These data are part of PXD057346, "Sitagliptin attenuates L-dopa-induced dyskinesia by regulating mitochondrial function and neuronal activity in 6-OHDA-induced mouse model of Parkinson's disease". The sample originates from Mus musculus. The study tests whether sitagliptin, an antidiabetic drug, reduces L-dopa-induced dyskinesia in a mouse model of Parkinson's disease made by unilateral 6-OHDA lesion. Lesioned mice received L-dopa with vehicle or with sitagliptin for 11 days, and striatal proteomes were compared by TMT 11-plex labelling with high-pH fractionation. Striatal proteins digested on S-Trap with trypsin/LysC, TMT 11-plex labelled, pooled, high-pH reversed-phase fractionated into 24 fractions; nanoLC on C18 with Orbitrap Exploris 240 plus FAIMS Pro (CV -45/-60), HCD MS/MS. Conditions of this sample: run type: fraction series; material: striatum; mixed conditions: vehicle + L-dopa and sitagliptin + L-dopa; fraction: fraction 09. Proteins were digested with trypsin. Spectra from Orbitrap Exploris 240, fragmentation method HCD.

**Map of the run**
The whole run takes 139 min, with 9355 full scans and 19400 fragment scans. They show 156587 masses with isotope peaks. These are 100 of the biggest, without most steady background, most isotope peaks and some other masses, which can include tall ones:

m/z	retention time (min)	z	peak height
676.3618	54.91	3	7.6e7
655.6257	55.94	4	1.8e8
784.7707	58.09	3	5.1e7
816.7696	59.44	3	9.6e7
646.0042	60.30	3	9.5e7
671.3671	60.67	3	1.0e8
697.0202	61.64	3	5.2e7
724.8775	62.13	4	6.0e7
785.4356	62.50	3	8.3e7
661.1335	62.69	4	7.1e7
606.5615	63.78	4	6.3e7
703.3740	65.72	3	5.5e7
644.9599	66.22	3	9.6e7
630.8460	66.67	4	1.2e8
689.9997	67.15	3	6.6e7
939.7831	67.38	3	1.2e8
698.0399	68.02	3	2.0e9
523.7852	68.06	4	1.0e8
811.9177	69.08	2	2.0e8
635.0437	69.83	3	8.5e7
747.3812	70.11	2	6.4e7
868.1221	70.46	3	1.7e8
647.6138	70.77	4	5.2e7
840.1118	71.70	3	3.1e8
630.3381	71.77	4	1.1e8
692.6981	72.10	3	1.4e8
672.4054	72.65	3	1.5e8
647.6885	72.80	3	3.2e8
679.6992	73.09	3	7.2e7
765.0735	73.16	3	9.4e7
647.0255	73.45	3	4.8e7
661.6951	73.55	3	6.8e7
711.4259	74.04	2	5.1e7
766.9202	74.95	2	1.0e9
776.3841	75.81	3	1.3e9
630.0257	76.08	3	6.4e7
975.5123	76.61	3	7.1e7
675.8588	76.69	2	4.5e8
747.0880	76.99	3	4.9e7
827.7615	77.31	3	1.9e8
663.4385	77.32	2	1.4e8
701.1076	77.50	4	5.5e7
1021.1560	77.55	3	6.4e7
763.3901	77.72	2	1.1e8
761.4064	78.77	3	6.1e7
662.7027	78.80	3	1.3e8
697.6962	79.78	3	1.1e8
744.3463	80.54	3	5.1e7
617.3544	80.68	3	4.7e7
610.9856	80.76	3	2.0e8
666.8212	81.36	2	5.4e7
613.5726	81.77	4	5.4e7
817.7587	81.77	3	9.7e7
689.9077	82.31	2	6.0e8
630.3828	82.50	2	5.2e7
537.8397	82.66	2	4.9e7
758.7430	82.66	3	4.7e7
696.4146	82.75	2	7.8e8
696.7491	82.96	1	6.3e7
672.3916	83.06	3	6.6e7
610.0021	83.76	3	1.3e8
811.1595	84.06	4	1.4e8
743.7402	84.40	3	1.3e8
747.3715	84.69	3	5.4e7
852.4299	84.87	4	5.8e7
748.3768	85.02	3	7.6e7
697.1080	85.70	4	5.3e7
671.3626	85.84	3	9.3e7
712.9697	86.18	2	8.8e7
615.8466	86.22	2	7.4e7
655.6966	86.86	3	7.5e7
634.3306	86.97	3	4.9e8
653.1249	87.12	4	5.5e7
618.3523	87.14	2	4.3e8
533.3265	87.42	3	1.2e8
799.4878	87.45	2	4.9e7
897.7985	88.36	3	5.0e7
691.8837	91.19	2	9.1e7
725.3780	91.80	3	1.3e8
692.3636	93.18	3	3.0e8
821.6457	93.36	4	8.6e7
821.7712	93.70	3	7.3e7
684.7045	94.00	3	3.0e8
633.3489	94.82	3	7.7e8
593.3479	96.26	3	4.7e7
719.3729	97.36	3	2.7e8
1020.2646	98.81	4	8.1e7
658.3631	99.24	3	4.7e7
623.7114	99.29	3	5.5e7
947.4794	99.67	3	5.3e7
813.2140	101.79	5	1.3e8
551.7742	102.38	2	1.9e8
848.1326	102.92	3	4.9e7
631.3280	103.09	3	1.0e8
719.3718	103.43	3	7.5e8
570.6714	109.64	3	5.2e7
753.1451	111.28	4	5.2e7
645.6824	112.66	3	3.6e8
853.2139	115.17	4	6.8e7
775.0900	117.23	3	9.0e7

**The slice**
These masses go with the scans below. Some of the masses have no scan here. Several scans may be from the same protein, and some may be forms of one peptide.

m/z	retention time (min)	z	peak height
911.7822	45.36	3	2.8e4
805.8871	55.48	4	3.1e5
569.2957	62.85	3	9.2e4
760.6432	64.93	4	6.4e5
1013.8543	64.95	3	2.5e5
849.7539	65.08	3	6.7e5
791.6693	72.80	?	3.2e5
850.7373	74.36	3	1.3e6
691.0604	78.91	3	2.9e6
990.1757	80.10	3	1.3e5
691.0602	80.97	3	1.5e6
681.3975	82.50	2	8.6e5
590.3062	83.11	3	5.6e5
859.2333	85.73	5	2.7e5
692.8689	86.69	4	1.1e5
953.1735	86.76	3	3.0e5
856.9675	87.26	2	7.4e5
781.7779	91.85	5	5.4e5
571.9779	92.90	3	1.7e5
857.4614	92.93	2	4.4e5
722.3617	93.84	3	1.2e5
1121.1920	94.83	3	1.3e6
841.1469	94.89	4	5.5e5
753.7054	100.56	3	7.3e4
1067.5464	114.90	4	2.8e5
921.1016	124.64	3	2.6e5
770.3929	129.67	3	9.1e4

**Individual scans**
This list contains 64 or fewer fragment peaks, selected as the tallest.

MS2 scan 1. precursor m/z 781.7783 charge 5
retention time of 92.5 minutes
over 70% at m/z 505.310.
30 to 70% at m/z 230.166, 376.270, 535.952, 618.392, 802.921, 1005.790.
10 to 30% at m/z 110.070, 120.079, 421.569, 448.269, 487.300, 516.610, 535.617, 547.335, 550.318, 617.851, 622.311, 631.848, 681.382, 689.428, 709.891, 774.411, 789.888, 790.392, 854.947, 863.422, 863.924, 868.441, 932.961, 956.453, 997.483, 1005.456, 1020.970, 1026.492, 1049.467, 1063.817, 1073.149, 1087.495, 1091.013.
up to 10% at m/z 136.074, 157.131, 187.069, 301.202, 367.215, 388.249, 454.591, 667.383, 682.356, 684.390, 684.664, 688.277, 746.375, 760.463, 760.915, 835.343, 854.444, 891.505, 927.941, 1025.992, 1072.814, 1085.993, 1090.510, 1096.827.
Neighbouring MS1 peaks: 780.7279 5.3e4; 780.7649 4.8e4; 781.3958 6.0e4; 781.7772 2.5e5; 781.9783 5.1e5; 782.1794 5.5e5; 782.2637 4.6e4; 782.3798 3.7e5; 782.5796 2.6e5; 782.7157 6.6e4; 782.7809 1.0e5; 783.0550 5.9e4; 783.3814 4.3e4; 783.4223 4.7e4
Potential peptides: none found

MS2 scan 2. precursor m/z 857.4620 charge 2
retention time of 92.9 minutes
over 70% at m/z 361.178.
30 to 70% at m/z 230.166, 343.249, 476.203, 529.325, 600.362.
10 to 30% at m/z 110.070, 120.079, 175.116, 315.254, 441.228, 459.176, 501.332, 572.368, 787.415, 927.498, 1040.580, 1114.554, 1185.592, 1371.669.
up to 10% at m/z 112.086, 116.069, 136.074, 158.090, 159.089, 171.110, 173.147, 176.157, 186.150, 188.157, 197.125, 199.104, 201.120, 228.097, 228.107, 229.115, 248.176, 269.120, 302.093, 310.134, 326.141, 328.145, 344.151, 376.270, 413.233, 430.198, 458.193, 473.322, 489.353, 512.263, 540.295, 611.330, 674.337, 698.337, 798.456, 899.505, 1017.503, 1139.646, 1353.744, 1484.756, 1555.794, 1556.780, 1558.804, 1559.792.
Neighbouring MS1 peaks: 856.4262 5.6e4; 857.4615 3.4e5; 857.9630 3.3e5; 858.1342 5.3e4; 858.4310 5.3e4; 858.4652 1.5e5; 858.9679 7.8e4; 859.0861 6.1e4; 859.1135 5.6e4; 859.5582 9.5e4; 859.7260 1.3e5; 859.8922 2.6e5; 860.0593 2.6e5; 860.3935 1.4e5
Potential peptides:
1) [+229.1629]-LWAPTELVVN[+0.9840]GER (confidence 0.99)
Labelled peaks: 112.086 -> immonium R-NH3 | 158.090 -> y1-NH3 | 159.089 -> immonium W | 171.110 -> int(PT-CO) | 175.116 -> y1 | 199.104 -> int(PT) | 230.166 -> whole tag | 302.093 -> int(N[+0.9840]GE) | 310.134 -> int(PTE-H2O) | 315.254 -> a1 | 328.145 -> int(PTE) | 343.249 -> b1 | 344.151 -> y3-NH3 | 361.178 -> y3 | 441.228 -> int(PTEL) | 458.193 -> y4-H2O | 459.176 -> y4-NH3 | 476.203 -> y4 | 501.332 -> a2 | 529.325 -> b2 | 540.295 -> int(PTELV) | 572.368 -> a3 | 600.362 -> b3 | 674.337 -> y6 | 787.415 -> y7 | 798.456 -> b5 | 899.505 -> a6 | 927.498 -> b6 | 1017.503 -> y9 | 1040.580 -> b7 | 1114.554 -> y10 | 1139.646 -> b8 | 1185.592 -> y11 | 1353.744 -> b10 | 1371.669 -> y12

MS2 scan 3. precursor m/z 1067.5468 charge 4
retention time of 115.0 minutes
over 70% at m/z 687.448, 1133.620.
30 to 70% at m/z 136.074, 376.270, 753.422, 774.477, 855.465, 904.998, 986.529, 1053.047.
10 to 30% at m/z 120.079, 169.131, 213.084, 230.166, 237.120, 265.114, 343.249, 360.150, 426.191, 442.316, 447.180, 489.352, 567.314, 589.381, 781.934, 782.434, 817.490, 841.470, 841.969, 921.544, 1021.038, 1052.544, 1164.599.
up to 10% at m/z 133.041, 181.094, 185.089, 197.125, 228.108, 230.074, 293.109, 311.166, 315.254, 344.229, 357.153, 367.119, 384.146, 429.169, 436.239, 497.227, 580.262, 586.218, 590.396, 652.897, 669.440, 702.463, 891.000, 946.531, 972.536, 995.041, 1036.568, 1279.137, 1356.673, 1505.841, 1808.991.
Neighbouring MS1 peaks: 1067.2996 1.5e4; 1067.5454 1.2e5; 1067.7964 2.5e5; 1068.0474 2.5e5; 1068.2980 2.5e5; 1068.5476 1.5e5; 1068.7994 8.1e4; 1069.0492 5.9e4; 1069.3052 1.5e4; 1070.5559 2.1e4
Potential peptides:
1) [+229.1629]-LVFIDEK[+229.1629]SDGFVYC[+57.0215]PVNDATYEIPDFSPTIK[+229.1629] (confidence 0.99)
Labelled peaks: 120.079 -> immonium F | 133.041 -> immonium C(cam) | 136.074 -> immonium Y | 169.131 -> int(PV-CO) | 185.089 -> int(SP) | 197.125 -> int(PV) | 213.084 -> int(PD) | 230.074 -> int(ND) | 230.166 -> whole tag | 237.120 -> int(TY-CO) | 265.114 -> int(TY) | 293.109 -> int(YE) | 311.166 -> int(PVN) | 315.254 -> a1 | 343.249 -> b1 | 344.229 -> y4²⁺ | 357.153 -> int(C[+57.0215]PV) | 360.150 -> int(PDF) | 376.270 -> y1 | 426.191 -> int(PVND) | 442.316 -> b2 | 447.180 -> int(PDFS) | 489.352 -> y2 | 497.227 -> int(PVNDA) | 567.314 -> y8²⁺ | 589.381 -> b3 | 590.396 -> y3 | 669.440 -> y4-H2O | 687.448 -> y4 | 702.463 -> b4 | 753.422 -> b9²⁺ | 774.477 -> y5 | 781.934 -> b10²⁺ | 782.434 -> b10²⁺ 13C | 817.490 -> b5 | 855.465 -> b11²⁺ | 904.998 -> b12²⁺ | 921.544 -> y6 | 946.531 -> b6 | 986.529 -> b13²⁺ | 1036.568 -> y7 | 1133.620 -> y8 | 1164.599 -> b16²⁺ | 1279.137 -> b18²⁺ | 1356.673 -> b20-NH3²⁺ | 1505.841 -> b9 | 1808.991 -> b12

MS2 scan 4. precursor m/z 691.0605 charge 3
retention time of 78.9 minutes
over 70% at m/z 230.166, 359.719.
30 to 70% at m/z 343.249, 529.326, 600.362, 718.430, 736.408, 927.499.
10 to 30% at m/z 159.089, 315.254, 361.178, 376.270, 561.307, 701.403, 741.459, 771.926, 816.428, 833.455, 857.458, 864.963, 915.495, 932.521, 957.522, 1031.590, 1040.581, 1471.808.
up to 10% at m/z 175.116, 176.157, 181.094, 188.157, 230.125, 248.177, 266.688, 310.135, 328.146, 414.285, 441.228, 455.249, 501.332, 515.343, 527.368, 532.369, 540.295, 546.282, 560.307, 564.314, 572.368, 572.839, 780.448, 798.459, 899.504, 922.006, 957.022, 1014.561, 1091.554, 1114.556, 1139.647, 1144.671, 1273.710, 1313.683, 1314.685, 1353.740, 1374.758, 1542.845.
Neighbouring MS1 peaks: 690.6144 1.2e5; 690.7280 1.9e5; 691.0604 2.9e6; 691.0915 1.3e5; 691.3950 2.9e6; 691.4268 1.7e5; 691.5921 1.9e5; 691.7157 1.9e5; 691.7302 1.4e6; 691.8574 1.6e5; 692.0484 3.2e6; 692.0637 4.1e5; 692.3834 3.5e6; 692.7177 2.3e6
Compared with scan 2, the neutral mass is about 357.25 Da heavier. The peaks in common include scan 2's b1, b2, b3, b5, b6, b7, b8 and b10. Shifted by that mass: scan 2's y1 to 532.369 (y2 here), y3 to 718.430 (y4 here), y4 to 833.455 (y5 here), y6 to 1031.590 (y7 here), y7 to 1144.671 (y8 here).
Potential peptides:
1) [+229.1629]-LWAPTELVVN[+0.9840]GERK[+229.1629] (confidence 0.99)
Labelled peaks: 159.089 -> immonium W | 230.166 -> whole tag | 266.688 -> y2²⁺ | 310.135 -> int(PTE-H2O) | 315.254 -> a1 | 328.146 -> int(PTE) | 343.249 -> b1 | 359.719 -> y4²⁺ | 376.270 -> y1 | 441.228 -> int(PTEL) | 501.332 -> a2 | 515.343 -> y2-NH3 | 529.326 -> b2 | 532.369 -> y2 | 540.295 -> int(PTELV) | 572.368 -> a3 | 572.839 -> y8²⁺ | 600.362 -> b3 | 701.403 -> y4-NH3 | 718.430 -> y4 | 736.408 -> y11²⁺ | 771.926 -> y12²⁺ | 780.448 -> b5-H2O | 798.459 -> b5 | 816.428 -> y5-NH3 | 833.455 -> y5 | 864.963 -> y13²⁺ | 899.504 -> a6 | 915.495 -> y6-NH3 | 927.499 -> b6 | 932.521 -> y6 | 1014.561 -> y7-NH3 | 1031.590 -> y7 | 1040.581 -> b7 | 1139.647 -> b8 | 1144.671 -> y8 | 1273.710 -> y9 | 1353.740 -> b10 | 1374.758 -> y10 | 1471.808 -> y11 | 1542.845 -> y12

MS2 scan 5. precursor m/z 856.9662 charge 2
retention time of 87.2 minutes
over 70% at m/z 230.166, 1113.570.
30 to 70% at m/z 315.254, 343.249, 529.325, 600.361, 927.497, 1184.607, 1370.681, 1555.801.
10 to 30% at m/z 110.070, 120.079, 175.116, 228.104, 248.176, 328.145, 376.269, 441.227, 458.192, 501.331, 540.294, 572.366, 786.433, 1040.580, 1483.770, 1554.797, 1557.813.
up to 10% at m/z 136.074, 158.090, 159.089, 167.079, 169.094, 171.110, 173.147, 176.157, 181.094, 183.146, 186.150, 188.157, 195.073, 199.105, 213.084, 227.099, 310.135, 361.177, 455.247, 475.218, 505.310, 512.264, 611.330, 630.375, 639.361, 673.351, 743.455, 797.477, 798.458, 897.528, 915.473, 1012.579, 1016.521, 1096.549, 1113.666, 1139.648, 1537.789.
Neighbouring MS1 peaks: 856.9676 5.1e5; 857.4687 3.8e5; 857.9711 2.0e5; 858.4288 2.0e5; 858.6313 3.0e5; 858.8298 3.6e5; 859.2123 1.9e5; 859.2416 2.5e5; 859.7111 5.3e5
Against scan 2, this peptide measures about 0.99 Da lighter. The peaks in common include scan 2's b2, b3, b5, b6, b7, b8, y1 and y3. Shifted by that mass: that scan's y4 to 475.218, y6 to 673.351, y7 to 786.433, y9 to 1016.521, y10 to 1113.570.
Potential peptides:
1) [+229.1629]-LWAPTELVVNGER (confidence 0.99)
Labelled peaks: 158.090 -> y1-NH3 | 159.089 -> immonium W | 169.094 -> int(AP) | 171.110 -> int(PT-CO) | 175.116 -> y1 | 181.094 -> int(PT-H2O) | 199.105 -> int(PT) | 230.166 -> whole tag | 310.135 -> int(PTE-H2O) | 315.254 -> a1 | 328.145 -> int(PTE) | 343.249 -> b1 | 361.177 -> y3 | 441.227 -> int(PTEL) | 458.192 -> y4-NH3 | 475.218 -> y4 | 501.331 -> a2 | 529.325 -> b2 | 540.294 -> int(PTELV) | 572.366 -> a3 | 600.361 -> b3 | 639.361 -> int(PTELVV) | 673.351 -> y6 | 786.433 -> y7 | 798.458 -> b5 | 915.473 -> y8 | 927.497 -> b6 | 1012.579 -> a7 | 1016.521 -> y9 | 1040.580 -> b7 | 1096.549 -> y10-NH3 | 1113.570 -> y10 | 1139.648 -> b8 | 1184.607 -> y11 | 1370.681 -> y12

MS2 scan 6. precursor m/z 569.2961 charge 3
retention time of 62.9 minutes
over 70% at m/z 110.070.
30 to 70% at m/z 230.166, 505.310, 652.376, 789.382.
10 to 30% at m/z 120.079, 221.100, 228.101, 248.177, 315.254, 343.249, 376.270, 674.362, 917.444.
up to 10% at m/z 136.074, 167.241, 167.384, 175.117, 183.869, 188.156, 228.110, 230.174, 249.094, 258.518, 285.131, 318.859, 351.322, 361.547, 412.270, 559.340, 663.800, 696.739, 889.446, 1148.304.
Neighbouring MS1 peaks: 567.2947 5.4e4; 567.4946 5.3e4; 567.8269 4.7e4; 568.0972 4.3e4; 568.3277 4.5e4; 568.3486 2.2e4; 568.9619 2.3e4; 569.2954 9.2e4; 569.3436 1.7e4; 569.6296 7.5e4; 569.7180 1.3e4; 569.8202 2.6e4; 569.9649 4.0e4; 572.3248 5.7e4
Potential peptides:
1) [+229.1629]-IS[-18.0106]FDDQHFEK[+229.1629] (confidence 0.85)
2) none of these (confidence 0.15)
Labelled peaks: 110.070 -> immonium H | 120.079 -> immonium F | 230.166 -> whole tag | 285.131 -> int(HF) | 315.254 -> a1 | 343.249 -> b1 | 376.270 -> y1 | 412.270 -> b2 | 505.310 -> y2 | 559.340 -> b3 | 652.376 -> y3 | 674.362 -> b4 | 789.382 -> b5 | 889.446 -> a6 | 917.444 -> b6

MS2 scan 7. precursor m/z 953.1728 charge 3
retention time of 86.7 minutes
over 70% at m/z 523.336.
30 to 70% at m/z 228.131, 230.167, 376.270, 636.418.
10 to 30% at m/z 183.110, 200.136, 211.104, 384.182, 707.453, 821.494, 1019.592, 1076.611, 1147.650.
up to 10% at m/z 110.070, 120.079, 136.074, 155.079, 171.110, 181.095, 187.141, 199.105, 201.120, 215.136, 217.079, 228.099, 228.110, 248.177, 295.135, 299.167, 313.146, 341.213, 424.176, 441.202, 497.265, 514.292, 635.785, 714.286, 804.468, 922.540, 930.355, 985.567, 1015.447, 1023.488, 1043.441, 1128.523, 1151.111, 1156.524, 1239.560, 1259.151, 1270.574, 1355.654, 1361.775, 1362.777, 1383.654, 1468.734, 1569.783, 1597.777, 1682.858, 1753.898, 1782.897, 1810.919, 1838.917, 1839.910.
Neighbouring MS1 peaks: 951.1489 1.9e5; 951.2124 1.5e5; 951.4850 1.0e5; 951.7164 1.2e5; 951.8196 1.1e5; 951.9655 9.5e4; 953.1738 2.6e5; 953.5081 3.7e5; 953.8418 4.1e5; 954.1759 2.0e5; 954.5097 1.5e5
Potential peptides:
1) INISEGNC[+57.0215]PERIITLAGPTNAIFK[+229.1629] (confidence 0.99)
Labelled peaks: 120.079 -> immonium F | 155.079 -> int(GP) | 171.110 -> int(PT-CO) | 181.095 -> int(PT-H2O) | 183.110 -> int(IS-H2O) | 187.141 -> int(IT-CO) | 199.105 -> int(PT) | 200.136 -> a2 | 201.120 -> int(IS) | 211.104 -> b2-NH3 | 215.136 -> int(IT) | 217.079 -> int(SE) | 228.131 -> b2 | 230.167 -> whole tag | 295.135 -> int(PTN-H2O) | 299.167 -> int(NAI) | 313.146 -> int(PTN) | 341.213 -> b3 | 376.270 -> y1 | 384.182 -> int(PTNA) | 497.265 -> int(PTNAI) | 523.336 -> y2 | 635.785 -> b11²⁺ | 636.418 -> y3 | 707.453 -> y4 | 804.468 -> y5-NH3 | 821.494 -> y5 | 922.540 -> y6 | 985.567 -> y16²⁺ | 1019.592 -> y7 | 1076.611 -> y8 | 1147.650 -> y9 | 1151.111 -> y19²⁺ | 1259.151 -> y21²⁺ | 1270.574 -> b11 | 1355.654 -> a12 | 1361.775 -> y11 | 1362.777 -> y11 13C | 1383.654 -> b12 | 1569.783 -> a14 | 1597.777 -> b14 | 1810.919 -> a17 | 1838.917 -> b17 | 1839.910 -> b17 13C

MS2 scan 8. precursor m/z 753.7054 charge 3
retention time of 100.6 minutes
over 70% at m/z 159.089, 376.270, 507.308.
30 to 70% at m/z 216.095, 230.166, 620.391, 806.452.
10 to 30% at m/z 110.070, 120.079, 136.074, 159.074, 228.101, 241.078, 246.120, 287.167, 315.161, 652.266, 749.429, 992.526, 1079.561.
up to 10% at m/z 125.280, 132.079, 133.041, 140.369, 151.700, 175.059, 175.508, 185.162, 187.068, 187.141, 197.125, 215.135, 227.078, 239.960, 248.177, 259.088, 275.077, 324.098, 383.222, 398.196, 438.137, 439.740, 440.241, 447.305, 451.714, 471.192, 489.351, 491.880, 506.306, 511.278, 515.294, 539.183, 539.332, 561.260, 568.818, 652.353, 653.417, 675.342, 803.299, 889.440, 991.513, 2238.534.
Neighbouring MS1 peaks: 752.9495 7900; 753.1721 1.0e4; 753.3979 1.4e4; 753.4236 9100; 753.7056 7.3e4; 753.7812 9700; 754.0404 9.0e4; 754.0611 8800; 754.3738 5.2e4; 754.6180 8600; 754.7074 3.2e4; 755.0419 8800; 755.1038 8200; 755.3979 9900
Potential peptides:
1) TGGVLTYC[+57.0215]NLTSWGELMK[+229.1629] (confidence 0.99)
Labelled peaks: 133.041 -> immonium C(cam) | 136.074 -> immonium Y | 159.074 -> b2 | 159.089 -> immonium W | 187.068 -> int(GE) | 187.141 -> int(LT-CO) | 197.125 -> int(LT-H2O) | 215.135 -> int(LT) | 216.095 -> b3 | 230.166 -> whole tag | 275.077 -> int(C[+57.0215]N) | 287.167 -> a4 | 315.161 -> b4 | 324.098 -> int(YC[+57.0215]) | 376.270 -> y1 | 438.137 -> int(YC[+57.0215]N) | 507.308 -> y2 | 511.278 -> b6-H2O | 539.183 -> int(TYC[+57.0215]N) | 620.391 -> y3 | 749.429 -> y4 | 806.452 -> y5 | 992.526 -> y6 | 1079.561 -> y7

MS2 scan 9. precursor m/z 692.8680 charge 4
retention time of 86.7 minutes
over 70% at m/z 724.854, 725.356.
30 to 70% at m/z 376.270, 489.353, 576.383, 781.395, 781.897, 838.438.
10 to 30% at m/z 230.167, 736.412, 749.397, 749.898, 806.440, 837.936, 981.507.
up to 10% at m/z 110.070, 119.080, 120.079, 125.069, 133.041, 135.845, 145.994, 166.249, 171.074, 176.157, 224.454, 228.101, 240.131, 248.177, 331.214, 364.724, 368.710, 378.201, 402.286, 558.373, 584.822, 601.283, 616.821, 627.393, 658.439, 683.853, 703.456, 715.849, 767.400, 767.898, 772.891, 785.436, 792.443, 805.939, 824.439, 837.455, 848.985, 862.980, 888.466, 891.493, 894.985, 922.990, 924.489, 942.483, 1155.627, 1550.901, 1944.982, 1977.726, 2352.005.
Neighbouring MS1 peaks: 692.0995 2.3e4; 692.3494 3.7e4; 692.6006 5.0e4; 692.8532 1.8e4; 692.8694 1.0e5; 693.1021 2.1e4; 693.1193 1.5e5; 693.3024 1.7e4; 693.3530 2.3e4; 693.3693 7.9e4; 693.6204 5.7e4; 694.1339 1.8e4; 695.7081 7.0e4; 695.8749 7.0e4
Potential peptides:
1) [+229.1629]-TVM[+15.9949]VGDRLDTDILLGSTC[+57.0215]SLK[+229.1629] (confidence 0.99)
Labelled peaks: 133.041 -> immonium C(cam) | 230.167 -> whole tag | 331.214 -> b1 | 368.710 -> y4²⁺ | 376.270 -> y1 | 402.286 -> a2 | 489.353 -> y2 | 558.373 -> y3-H2O | 576.383 -> y3 | 616.821 -> b9²⁺ | 715.849 -> b11-H2O²⁺ | 724.854 -> b11²⁺ | 725.356 -> b11²⁺ 13C | 736.412 -> y4 | 772.891 -> b12-NH3²⁺ | 781.395 -> b12²⁺ | 781.897 -> b12²⁺ 13C | 837.455 -> y5 | 837.936 -> b13²⁺ | 838.438 -> b13²⁺ 13C | 922.990 -> b15²⁺ | 924.489 -> y6 | 981.507 -> y7

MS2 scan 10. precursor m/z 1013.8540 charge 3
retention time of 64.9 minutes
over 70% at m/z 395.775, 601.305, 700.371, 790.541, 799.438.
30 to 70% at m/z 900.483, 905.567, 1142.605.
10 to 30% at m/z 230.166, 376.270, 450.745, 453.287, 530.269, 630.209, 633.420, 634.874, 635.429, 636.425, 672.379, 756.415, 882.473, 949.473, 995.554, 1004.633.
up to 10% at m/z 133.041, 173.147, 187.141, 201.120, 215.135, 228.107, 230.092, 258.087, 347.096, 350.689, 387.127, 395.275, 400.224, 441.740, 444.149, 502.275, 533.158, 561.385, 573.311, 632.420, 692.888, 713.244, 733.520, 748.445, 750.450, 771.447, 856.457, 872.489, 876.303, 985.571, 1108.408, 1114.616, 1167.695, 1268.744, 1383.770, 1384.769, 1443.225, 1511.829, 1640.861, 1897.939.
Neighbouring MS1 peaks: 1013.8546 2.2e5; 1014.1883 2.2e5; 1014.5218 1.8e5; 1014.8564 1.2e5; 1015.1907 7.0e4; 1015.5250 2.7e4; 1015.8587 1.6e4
Potential peptides:
1) [+229.1629]-GGGEAVVTLEPC[+57.0215]EGADTYVN[+0.9840]GK[+229.1629]K[+229.1629] (confidence 0.99)
Labelled peaks: 133.041 -> immonium C(cam) | 187.141 -> int(TL-CO) | 201.120 -> int(VT) | 215.135 -> int(TL) | 230.092 -> int(PC[+57.0215]-CO) | 230.166 -> whole tag | 258.087 -> int(PC[+57.0215]) | 347.096 -> int(C[+57.0215]EG) | 376.270 -> y1 | 387.127 -> int(EPC[+57.0215]) | 395.775 -> y3²⁺ | 444.149 -> int(PC[+57.0215]EG) | 453.287 -> y4²⁺ | 502.275 -> a4 | 530.269 -> b4 | 573.311 -> a5 | 601.305 -> b5 | 630.209 -> int(PC[+57.0215]EGAD) | 634.874 -> y7²⁺ | 672.379 -> a6 | 700.371 -> b6 | 733.520 -> y2 | 756.415 -> y10²⁺ | 771.447 -> a7 | 790.541 -> y3 | 799.438 -> b7 | 872.489 -> a8 | 882.473 -> b8-H2O | 900.483 -> b8 | 905.567 -> y4 | 949.473 -> y13²⁺ | 995.554 -> b9-H2O | 1004.633 -> y5 | 1114.616 -> a10 | 1142.605 -> b10 | 1167.695 -> y6 | 1268.744 -> y7 | 1383.770 -> y8 | 1384.769 -> y8 13C | 1511.829 -> y10 | 1640.861 -> y11 | 1897.939 -> y13

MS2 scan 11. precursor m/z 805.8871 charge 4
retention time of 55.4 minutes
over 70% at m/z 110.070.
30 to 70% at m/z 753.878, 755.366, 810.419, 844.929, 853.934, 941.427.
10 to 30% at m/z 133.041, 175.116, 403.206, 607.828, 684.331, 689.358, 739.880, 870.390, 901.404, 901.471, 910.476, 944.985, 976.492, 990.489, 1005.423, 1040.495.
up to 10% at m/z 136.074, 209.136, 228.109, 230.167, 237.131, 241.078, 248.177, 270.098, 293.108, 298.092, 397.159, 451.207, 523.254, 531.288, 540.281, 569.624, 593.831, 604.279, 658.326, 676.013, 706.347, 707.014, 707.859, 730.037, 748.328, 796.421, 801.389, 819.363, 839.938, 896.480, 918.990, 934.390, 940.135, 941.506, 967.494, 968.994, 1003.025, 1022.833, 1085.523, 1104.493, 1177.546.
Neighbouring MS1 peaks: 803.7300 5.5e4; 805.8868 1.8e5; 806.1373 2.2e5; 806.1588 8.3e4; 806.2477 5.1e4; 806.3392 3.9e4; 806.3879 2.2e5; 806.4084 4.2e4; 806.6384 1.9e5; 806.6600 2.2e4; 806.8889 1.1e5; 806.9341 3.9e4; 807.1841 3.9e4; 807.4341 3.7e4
Potential peptides:
1) [+229.1629]-ATEGNRVTGVYELSLC[+57.0215]HVADAGSPGM[+15.9949]QR (confidence 0.99)
Labelled peaks: 110.070 -> immonium H | 133.041 -> immonium C(cam) | 136.074 -> immonium Y | 175.116 -> y1 | 209.136 -> int(HV-CO) | 230.167 -> whole tag | 237.131 -> int(HV) | 270.098 -> int(C[+57.0215]H-CO) | 293.108 -> int(YE) | 298.092 -> int(C[+57.0215]H) | 397.159 -> int(C[+57.0215]HV) | 531.288 -> b3 | 540.281 -> y5-CH4SO | 604.279 -> y5 | 607.828 -> b10²⁺ | 684.331 -> y7-CH4SO | 689.358 -> b11²⁺ | 706.347 -> b17³⁺ | 748.328 -> y7 | 753.878 -> b12²⁺ | 755.366 -> y8-CH4SO | 801.389 -> b20³⁺ | 810.419 -> b13²⁺ | 819.363 -> y8 | 844.929 -> b14-H2O²⁺ | 853.934 -> b14²⁺ | 870.390 -> y9-CH4SO | 901.471 -> b15-H2O²⁺ | 910.476 -> b15²⁺ | 934.390 -> y9 | 941.427 -> y10-CH4SO | 990.489 -> b16²⁺ | 1005.423 -> y10 | 1040.495 -> y11-CH4SO | 1104.493 -> y11 | 1177.546 -> y12-CH4SO

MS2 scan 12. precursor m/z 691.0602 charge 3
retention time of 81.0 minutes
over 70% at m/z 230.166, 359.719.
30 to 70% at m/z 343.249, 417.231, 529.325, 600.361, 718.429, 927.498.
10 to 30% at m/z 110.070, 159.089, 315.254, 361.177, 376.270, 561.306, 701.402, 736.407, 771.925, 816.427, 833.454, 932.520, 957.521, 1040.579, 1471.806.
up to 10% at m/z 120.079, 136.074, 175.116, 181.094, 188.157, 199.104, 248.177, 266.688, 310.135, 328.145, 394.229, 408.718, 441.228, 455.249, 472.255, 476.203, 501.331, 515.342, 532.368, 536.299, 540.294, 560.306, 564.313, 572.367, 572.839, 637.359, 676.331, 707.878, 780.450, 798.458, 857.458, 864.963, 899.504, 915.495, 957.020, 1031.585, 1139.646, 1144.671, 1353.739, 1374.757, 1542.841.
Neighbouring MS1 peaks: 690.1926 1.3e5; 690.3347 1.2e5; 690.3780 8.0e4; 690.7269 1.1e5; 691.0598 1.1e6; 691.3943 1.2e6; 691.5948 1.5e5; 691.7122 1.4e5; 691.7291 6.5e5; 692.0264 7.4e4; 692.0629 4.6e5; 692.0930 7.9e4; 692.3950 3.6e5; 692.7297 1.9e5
Same precursor as scan 4, but 2 min later. The peaks in common include scan 4's y8, y8²⁺, y10, y11, y11²⁺, y12, y12²⁺ and y13²⁺.
Potential peptides:
1) [+229.1629]-LWAPTELVVN[+0.9840]GERK[+229.1629] (confidence 0.99)
Labelled peaks: 159.089 -> immonium W | 181.094 -> int(PT-H2O) | 199.104 -> int(PT) | 230.166 -> whole tag | 266.688 -> y2²⁺ | 310.135 -> int(PTE-H2O) | 315.254 -> a1 | 328.145 -> int(PTE) | 343.249 -> b1 | 359.719 -> y4²⁺ | 376.270 -> y1 | 408.718 -> y5-NH3²⁺ | 417.231 -> y5²⁺ | 441.228 -> int(PTEL) | 501.331 -> a2 | 515.342 -> y2-NH3 | 529.325 -> b2 | 532.368 -> y2 | 540.294 -> int(PTELV) | 572.367 -> a3 | 572.839 -> y8²⁺ | 600.361 -> b3 | 637.359 -> y9²⁺ | 701.402 -> y4-NH3 | 718.429 -> y4 | 736.407 -> y11²⁺ | 771.925 -> y12²⁺ | 780.450 -> b5-H2O | 798.458 -> b5 | 816.427 -> y5-NH3 | 833.454 -> y5 | 864.963 -> y13²⁺ | 899.504 -> a6 | 915.495 -> y6-NH3 | 927.498 -> b6 | 932.520 -> y6 | 1031.585 -> y7 | 1040.579 -> b7 | 1139.646 -> b8 | 1144.671 -> y8 | 1353.739 -> b10 | 1374.757 -> y10 | 1471.806 -> y11 | 1542.841 -> y12

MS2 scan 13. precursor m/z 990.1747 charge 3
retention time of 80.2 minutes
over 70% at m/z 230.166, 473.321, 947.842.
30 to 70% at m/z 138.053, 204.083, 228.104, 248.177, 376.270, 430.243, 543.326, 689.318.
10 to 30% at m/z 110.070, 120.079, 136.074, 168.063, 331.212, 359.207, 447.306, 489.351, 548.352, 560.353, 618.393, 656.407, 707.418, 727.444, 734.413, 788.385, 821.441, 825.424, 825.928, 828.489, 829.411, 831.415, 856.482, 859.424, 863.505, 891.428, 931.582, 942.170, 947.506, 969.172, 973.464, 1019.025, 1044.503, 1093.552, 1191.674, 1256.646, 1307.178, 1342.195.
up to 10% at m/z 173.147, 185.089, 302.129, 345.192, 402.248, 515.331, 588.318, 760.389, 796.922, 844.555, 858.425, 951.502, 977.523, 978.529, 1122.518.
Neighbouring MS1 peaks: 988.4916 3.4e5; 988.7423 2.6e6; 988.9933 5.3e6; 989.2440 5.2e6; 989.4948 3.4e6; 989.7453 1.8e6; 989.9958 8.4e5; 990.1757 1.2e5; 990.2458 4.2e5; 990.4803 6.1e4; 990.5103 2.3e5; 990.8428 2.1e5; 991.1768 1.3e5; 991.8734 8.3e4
Potential peptides:
1) [+229.1629]-EALLAEM[+15.9949]GVAM[+15.9949]REDGGTLGVFSPK[+229.1629] (confidence 0.99)
Labelled peaks: 120.079 -> immonium F | 230.166 -> whole tag | 331.212 -> a1 | 359.207 -> b1 | 376.270 -> y1 | 402.248 -> a2 | 430.243 -> b2 | 473.321 -> y2 | 515.331 -> a3 | 543.326 -> b3 | 560.353 -> y3 | 656.407 -> b4 | 707.418 -> y4 | 727.444 -> b5 | 828.489 -> a6 | 856.482 -> b6 | 863.505 -> y6 | 1044.503 -> b18-H2O²⁺ | 1191.674 -> y10

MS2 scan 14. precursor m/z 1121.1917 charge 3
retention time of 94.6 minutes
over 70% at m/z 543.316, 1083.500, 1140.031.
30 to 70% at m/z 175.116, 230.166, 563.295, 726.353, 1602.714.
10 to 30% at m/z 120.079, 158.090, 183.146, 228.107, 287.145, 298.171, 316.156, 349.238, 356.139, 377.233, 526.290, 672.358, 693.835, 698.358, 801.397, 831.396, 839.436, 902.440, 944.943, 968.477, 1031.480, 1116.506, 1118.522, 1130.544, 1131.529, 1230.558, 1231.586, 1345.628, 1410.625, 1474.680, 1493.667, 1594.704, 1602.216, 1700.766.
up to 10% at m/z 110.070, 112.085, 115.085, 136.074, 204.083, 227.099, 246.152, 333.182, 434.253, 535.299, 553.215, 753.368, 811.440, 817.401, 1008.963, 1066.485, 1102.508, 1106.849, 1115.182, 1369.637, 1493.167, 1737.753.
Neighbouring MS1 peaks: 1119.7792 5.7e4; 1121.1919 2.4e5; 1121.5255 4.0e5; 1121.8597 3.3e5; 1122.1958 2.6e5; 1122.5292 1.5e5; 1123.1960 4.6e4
Potential peptides:
1) [+229.1629]-FGEYIEDFRFQPEENTVETEEPLSAR (confidence 0.99)
Labelled peaks: 112.085 -> immonium R-NH3 | 120.079 -> immonium F | 136.074 -> immonium Y | 158.090 -> y1-NH3 | 175.116 -> y1 | 227.099 -> int(PE) | 230.166 -> whole tag | 246.152 -> y2 | 298.171 -> int(PLS) | 316.156 -> y3-NH3 | 333.182 -> y3 | 349.238 -> a1 | 356.139 -> int(PEE) | 377.233 -> b1 | 434.253 -> b2 | 526.290 -> y5-NH3 | 535.299 -> a3 | 543.316 -> y5 | 563.295 -> b3 | 672.358 -> y6 | 693.835 -> b9²⁺ | 698.358 -> a4 | 726.353 -> b4 | 801.397 -> y7 | 811.440 -> a5 | 831.396 -> b11²⁺ | 839.436 -> b5 | 902.440 -> y8 | 968.477 -> b6 | 1008.963 -> b14²⁺ | 1031.480 -> y9 | 1083.500 -> b7 | 1115.182 -> precursor-H2O³⁺ | 1116.506 -> b16²⁺ | 1130.544 -> y10 | 1131.529 -> y19-NH3²⁺ | 1140.031 -> y19²⁺ | 1230.558 -> b18²⁺ | 1231.586 -> y11 | 1345.628 -> y12 | 1369.637 -> b9-NH3 | 1474.680 -> y13 | 1493.167 -> y25²⁺ | 1493.667 -> y25²⁺ 13C | 1700.766 -> y15

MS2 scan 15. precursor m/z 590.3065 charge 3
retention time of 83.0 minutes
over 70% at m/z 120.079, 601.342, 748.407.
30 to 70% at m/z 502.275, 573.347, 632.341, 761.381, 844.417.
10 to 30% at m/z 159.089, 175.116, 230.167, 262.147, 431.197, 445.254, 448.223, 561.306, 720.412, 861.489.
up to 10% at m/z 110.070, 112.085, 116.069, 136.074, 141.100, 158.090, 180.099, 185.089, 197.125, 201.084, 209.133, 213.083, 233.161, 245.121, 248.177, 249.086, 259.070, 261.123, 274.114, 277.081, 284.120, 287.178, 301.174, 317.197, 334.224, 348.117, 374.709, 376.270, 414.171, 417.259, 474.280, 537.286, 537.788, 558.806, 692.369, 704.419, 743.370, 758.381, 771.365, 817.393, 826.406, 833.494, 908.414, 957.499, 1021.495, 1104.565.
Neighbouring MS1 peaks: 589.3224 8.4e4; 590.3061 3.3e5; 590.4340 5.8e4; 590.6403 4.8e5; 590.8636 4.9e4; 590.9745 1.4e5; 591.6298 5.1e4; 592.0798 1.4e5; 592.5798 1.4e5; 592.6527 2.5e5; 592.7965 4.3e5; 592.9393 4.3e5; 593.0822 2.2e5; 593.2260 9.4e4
Potential peptides:
1) [+229.1629]-SQGVFLM[+15.9949]EAIWSR (confidence 0.99)
Labelled peaks: 112.085 -> immonium R-NH3 | 120.079 -> immonium F | 158.090 -> y1-NH3 | 159.089 -> immonium W | 175.116 -> y1 | 201.084 -> int(EA) | 230.167 -> whole tag | 245.121 -> y2-NH3 | 249.086 -> int(M[+15.9949]E-CO) | 259.070 -> int(M[+15.9949]E-H2O) | 261.123 -> int(LM[+15.9949]) | 262.147 -> y2 | 274.114 -> int(WS) | 277.081 -> int(M[+15.9949]E) | 317.197 -> b1 | 348.117 -> int(M[+15.9949]EA) | 417.259 -> a2 | 431.197 -> y3-NH3 | 445.254 -> b2 | 448.223 -> y3 | 474.280 -> a3 | 502.275 -> b3 | 561.306 -> y4 | 573.347 -> a4 | 601.342 -> b4 | 632.341 -> y5 | 720.412 -> a5 | 743.370 -> y6-H2O | 748.407 -> b5 | 761.381 -> y6 | 833.494 -> a6 | 844.417 -> y7-CH4SO | 861.489 -> b6 | 908.414 -> y7 | 957.499 -> y8-CH4SO | 1021.495 -> y8 | 1104.565 -> y9-CH4SO

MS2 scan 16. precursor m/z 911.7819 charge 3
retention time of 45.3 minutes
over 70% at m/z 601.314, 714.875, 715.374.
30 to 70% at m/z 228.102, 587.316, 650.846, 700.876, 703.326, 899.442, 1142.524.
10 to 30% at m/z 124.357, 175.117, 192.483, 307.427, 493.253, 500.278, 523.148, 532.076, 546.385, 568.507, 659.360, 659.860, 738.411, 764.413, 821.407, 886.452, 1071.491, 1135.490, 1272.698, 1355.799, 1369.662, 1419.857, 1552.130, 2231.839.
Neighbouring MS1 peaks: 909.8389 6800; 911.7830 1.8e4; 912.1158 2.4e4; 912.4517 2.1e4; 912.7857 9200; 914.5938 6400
Potential peptides:
1) [+229.1629]-EIRESTGAQVQVAGDM[+15.9949]LPNSTER (confidence 0.90)
Labelled peaks: 175.117 -> y1 | 493.253 -> b7-NH3²⁺ | 601.314 -> b9²⁺ | 650.846 -> b10²⁺ | 703.326 -> y6 | 714.875 -> b11²⁺ | 715.374 -> b11²⁺ 13C | 764.413 -> b12²⁺ | 899.442 -> y8-CH4SO | 1071.491 -> y10-CH4SO | 1135.490 -> y10 | 1142.524 -> y11-CH4SO

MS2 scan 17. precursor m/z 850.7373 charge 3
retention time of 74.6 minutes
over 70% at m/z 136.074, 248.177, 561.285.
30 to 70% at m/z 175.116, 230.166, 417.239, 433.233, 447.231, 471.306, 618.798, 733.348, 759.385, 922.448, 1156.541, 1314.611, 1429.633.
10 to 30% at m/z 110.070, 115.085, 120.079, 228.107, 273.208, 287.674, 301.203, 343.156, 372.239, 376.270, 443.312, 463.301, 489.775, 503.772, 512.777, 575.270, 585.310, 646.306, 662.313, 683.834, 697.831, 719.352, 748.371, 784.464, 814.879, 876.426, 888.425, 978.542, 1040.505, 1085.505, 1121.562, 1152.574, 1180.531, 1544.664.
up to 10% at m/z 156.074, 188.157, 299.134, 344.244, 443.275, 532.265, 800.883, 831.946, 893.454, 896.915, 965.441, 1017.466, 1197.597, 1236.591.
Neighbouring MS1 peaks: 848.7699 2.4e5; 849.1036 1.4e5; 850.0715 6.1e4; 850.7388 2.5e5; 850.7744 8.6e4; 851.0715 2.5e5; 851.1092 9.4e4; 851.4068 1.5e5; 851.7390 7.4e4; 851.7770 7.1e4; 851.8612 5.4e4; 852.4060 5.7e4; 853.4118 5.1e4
Potential peptides:
1) [+229.1629]-SREYQLN[+0.9840]DSAAYYLNDLER (confidence 0.99)
Labelled peaks: 136.074 -> immonium Y | 175.116 -> y1 | 230.166 -> whole tag | 343.156 -> int(LND) | 417.239 -> y3 | 447.231 -> b5²⁺ | 503.772 -> b6²⁺ | 532.265 -> y4 | 561.285 -> b7²⁺ | 585.310 -> b3-NH3 | 618.798 -> b8²⁺ | 646.306 -> y5 | 662.313 -> b9²⁺ | 697.831 -> b10²⁺ | 733.348 -> b11²⁺ | 748.371 -> b4-NH3 | 759.385 -> y6 | 814.879 -> b12²⁺ | 876.426 -> b5-NH3 | 893.454 -> b5 | 922.448 -> y7 | 1085.505 -> y8 | 1121.562 -> b7 | 1156.541 -> y9 | 1236.591 -> b8 | 1314.611 -> y11 | 1429.633 -> y12 | 1544.664 -> y13

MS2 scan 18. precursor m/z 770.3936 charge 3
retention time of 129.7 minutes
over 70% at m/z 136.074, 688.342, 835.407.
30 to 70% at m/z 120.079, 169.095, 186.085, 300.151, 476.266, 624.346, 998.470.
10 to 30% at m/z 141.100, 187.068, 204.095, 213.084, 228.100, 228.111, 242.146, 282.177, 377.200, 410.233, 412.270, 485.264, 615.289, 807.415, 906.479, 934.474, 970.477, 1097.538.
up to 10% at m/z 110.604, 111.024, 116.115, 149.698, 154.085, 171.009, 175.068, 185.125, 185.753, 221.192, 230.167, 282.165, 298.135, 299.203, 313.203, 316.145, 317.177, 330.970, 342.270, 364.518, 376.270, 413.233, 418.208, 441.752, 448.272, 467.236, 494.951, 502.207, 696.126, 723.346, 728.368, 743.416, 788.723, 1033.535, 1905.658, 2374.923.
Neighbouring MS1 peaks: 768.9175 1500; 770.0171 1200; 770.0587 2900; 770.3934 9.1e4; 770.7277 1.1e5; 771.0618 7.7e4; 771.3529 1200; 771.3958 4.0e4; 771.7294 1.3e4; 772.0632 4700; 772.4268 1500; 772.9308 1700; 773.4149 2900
Potential peptides:
1) [+229.1629]-M[+15.9949]VPDFYVDSIADLLPALQG (confidence 0.99)
Labelled peaks: 120.079 -> immonium F | 136.074 -> immonium Y | 141.100 -> int(PA-CO) | 169.095 -> int(PA) | 185.125 -> int(IA) | 186.085 -> y2-H2O | 187.068 -> y2-NH3 | 204.095 -> y2 | 213.084 -> int(PD) | 230.167 -> whole tag | 242.146 -> int(LQ) | 282.177 -> int(LPA) | 298.135 -> int(DSI-H2O) | 300.151 -> y3-NH3 | 316.145 -> int(DSI) | 317.177 -> y3 | 377.200 -> b1 | 410.233 -> int(PALQ) | 412.270 -> b2-CH4SO | 413.233 -> int(IADL) | 448.272 -> a2 | 476.266 -> b2 | 485.264 -> y5 | 624.346 -> b4-CH4SO | 688.342 -> b4 | 807.415 -> a5 | 835.407 -> b5 | 934.474 -> b6-CH4SO | 970.477 -> a6 | 998.470 -> b6 | 1033.535 -> b7-CH4SO | 1097.538 -> b7

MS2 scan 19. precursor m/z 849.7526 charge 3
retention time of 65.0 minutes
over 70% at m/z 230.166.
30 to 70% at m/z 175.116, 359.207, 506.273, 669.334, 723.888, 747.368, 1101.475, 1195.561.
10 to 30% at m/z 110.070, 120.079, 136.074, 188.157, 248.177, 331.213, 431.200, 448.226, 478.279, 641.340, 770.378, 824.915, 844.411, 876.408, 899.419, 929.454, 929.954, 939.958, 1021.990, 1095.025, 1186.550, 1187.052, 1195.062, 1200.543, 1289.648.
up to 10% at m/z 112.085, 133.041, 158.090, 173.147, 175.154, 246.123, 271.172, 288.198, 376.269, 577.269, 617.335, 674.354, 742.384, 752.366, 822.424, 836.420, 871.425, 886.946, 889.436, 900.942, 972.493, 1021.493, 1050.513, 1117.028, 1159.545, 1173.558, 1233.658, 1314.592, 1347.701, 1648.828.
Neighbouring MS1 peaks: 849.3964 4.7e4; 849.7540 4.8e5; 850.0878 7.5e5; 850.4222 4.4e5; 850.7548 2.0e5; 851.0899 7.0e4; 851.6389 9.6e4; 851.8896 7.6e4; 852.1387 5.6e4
Potential peptides:
1) [+229.1629]-EFYTESDVNK[+229.1629]EGLEC[+57.0215]LR (confidence 0.99)
Labelled peaks: 112.085 -> immonium R-NH3 | 120.079 -> immonium F | 133.041 -> immonium C(cam) | 136.074 -> immonium Y | 158.090 -> y1-NH3 | 175.116 -> y1 | 230.166 -> whole tag | 271.172 -> y2-NH3 | 288.198 -> y2 | 331.213 -> a1 | 359.207 -> b1 | 431.200 -> y3-NH3 | 448.226 -> y3 | 478.279 -> a2 | 506.273 -> b2 | 577.269 -> y4 | 617.335 -> y8²⁺ | 641.340 -> a3 | 669.334 -> b3 | 674.354 -> y9²⁺ | 723.888 -> y10²⁺ | 742.384 -> a4 | 747.368 -> y6 | 752.366 -> b4-H2O | 770.378 -> b4 | 824.915 -> y12²⁺ | 836.420 -> b10²⁺ | 871.425 -> a5 | 876.408 -> y7 | 889.436 -> y13²⁺ | 899.419 -> b5 | 900.942 -> b11²⁺ | 929.454 -> b12²⁺ | 929.954 -> b12²⁺ 13C | 939.958 -> y14²⁺ | 1021.493 -> y15²⁺ | 1021.990 -> y15²⁺ 13C | 1050.513 -> b14²⁺ | 1095.025 -> y16²⁺ | 1101.475 -> b7 | 1200.543 -> b8 | 1233.658 -> y8 | 1314.592 -> b9 | 1347.701 -> y9 | 1648.828 -> y12

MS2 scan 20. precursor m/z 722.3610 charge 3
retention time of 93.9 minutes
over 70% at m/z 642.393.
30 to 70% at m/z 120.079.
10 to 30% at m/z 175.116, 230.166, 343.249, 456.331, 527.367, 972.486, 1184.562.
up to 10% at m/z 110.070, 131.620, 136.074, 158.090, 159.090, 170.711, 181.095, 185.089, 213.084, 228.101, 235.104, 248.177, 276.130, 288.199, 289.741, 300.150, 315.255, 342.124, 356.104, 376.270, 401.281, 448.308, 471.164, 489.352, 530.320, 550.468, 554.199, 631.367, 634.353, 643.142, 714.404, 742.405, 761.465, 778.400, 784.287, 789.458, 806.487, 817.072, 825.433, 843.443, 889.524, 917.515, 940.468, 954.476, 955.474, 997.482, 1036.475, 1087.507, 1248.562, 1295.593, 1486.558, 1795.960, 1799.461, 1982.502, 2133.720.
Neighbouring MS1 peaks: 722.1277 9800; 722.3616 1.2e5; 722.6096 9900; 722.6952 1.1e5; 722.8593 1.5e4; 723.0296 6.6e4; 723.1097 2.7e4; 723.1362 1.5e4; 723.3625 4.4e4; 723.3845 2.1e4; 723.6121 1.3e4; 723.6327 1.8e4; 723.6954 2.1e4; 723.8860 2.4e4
Potential peptides:
1) [+229.1629]-ILADFQPDEEM[+15.9949]TEILR (confidence 0.99)
Labelled peaks: 120.079 -> immonium F | 158.090 -> y1-NH3 | 175.116 -> y1 | 185.089 -> int(PD-CO) | 213.084 -> int(PD) | 230.166 -> whole tag | 276.130 -> int(FQ) | 288.199 -> y2 | 300.150 -> int(LAD) | 315.255 -> a1 | 342.124 -> int(PDE) | 343.249 -> b1 | 401.281 -> y3 | 456.331 -> b2 | 471.164 -> int(PDEE) | 527.367 -> b3 | 530.320 -> y4 | 631.367 -> y5 | 642.393 -> b4 | 714.404 -> y6-CH4SO | 761.465 -> a5 | 778.400 -> y6 | 789.458 -> b5 | 843.443 -> y7-CH4SO | 889.524 -> a6 | 917.515 -> b6 | 972.486 -> y8-CH4SO | 1036.475 -> y8 | 1087.507 -> y9-CH4SO | 1184.562 -> y10-CH4SO | 1248.562 -> y10

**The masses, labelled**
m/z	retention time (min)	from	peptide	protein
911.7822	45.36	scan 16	[+229.1629]-EIRESTGAQVQVAGDM[+15.9949]LPNSTER	Pcbp2 (or a close relative)
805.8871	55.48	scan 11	[+229.1629]-ATEGNRVTGVYELSLC[+57.0215]HVADAGSPGM[+15.9949]QR	Kif1a
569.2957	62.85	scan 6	[+229.1629]-IS[-18.0106]FDDQHFEK[+229.1629]	Kif1a
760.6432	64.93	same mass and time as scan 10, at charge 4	[+229.1629]-GGGEAVVTLEPC[+57.0215]EGADTYVN[+0.9840]GK[+229.1629]K[+229.1629]	Kif1a
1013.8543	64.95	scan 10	[+229.1629]-GGGEAVVTLEPC[+57.0215]EGADTYVN[+0.9840]GK[+229.1629]K[+229.1629]	Kif1a
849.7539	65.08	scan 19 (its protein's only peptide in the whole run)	[+229.1629]-EFYTESDVNK[+229.1629]EGLEC[+57.0215]LR	Adcy2 (rests on one peptide)
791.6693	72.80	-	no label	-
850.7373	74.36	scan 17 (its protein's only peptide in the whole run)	[+229.1629]-SREYQLN[+0.9840]DSAAYYLNDLER	Gnai2 (rests on one peptide)
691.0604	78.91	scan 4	[+229.1629]-LWAPTELVVN[+0.9840]GERK[+229.1629]	Predicted gene 45808 (A0A1B0GSH8)
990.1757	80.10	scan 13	[+229.1629]-EALLAEM[+15.9949]GVAM[+15.9949]REDGGTLGVFSPK[+229.1629]	Kif1a
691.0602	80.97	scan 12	[+229.1629]-LWAPTELVVN[+0.9840]GERK[+229.1629]	Predicted gene 45808 (A0A1B0GSH8)
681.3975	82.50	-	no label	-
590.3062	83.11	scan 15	[+229.1629]-SQGVFLM[+15.9949]EAIWSR	Predicted gene 45808 (A0A1B0GSH8)
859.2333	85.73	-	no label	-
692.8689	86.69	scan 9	[+229.1629]-TVM[+15.9949]VGDRLDTDILLGSTC[+57.0215]SLK[+229.1629]	Pgp
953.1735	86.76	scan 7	INISEGNC[+57.0215]PERIITLAGPTNAIFK[+229.1629]	Pcbp2
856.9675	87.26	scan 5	[+229.1629]-LWAPTELVVNGER	Predicted gene 45808 (A0A1B0GSH8)
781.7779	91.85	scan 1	no label	-
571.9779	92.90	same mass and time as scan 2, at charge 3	[+229.1629]-LWAPTELVVN[+0.9840]GER	Predicted gene 45808 (A0A1B0GSH8)
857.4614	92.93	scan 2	[+229.1629]-LWAPTELVVN[+0.9840]GER	Predicted gene 45808 (A0A1B0GSH8)
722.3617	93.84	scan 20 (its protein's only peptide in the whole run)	[+229.1629]-ILADFQPDEEM[+15.9949]TEILR	Bcar3 (rests on one peptide)
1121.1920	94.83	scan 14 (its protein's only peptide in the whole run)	[+229.1629]-FGEYIEDFRFQPEENTVETEEPLSAR	Gramd4 (rests on one peptide)
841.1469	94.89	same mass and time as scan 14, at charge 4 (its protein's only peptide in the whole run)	[+229.1629]-FGEYIEDFRFQPEENTVETEEPLSAR	Gramd4 (rests on one peptide)
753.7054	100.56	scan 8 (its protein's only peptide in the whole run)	TGGVLTYC[+57.0215]NLTSWGELMK[+229.1629]	Gamt (rests on one peptide)
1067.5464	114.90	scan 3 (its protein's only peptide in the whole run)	[+229.1629]-LVFIDEK[+229.1629]SDGFVYC[+57.0215]PVNDATYEIPDFSPTIK[+229.1629]	Wdr19 (rests on one peptide)
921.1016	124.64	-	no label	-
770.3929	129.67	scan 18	[+229.1629]-M[+15.9949]VPDFYVDSIADLLPALQG	Pgp

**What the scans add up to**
- Scans 2, 4, 5, 12 and 15: 3 peptides of Predicted gene 45808 (Gm45808, A0A1B0GSH8). These scans cover residues 17-29 and 154-167 of its 263 residues.
- Scans 6, 10, 11 and 13: 4 peptides of Kinesin-like protein KIF1A (Kif1a, P33173). These scans cover residues 466-489, 549-571, 911-920 and 1320-1347 of its 1695 residues.
- Scans 7 and 16: 2 peptides of Poly(rC)-binding protein 2 (Pcbp2, Q61990). These scans cover residues 47-70 and 122-144 of its 362 residues. 1 of the peptides could also come from a close relative.
- Scans 9 and 18: 2 peptides of Glycerol-3-phosphate phosphatase (Pgp, Q8CHP8). These scans cover residues 255-275 and 303-321 of its 321 residues.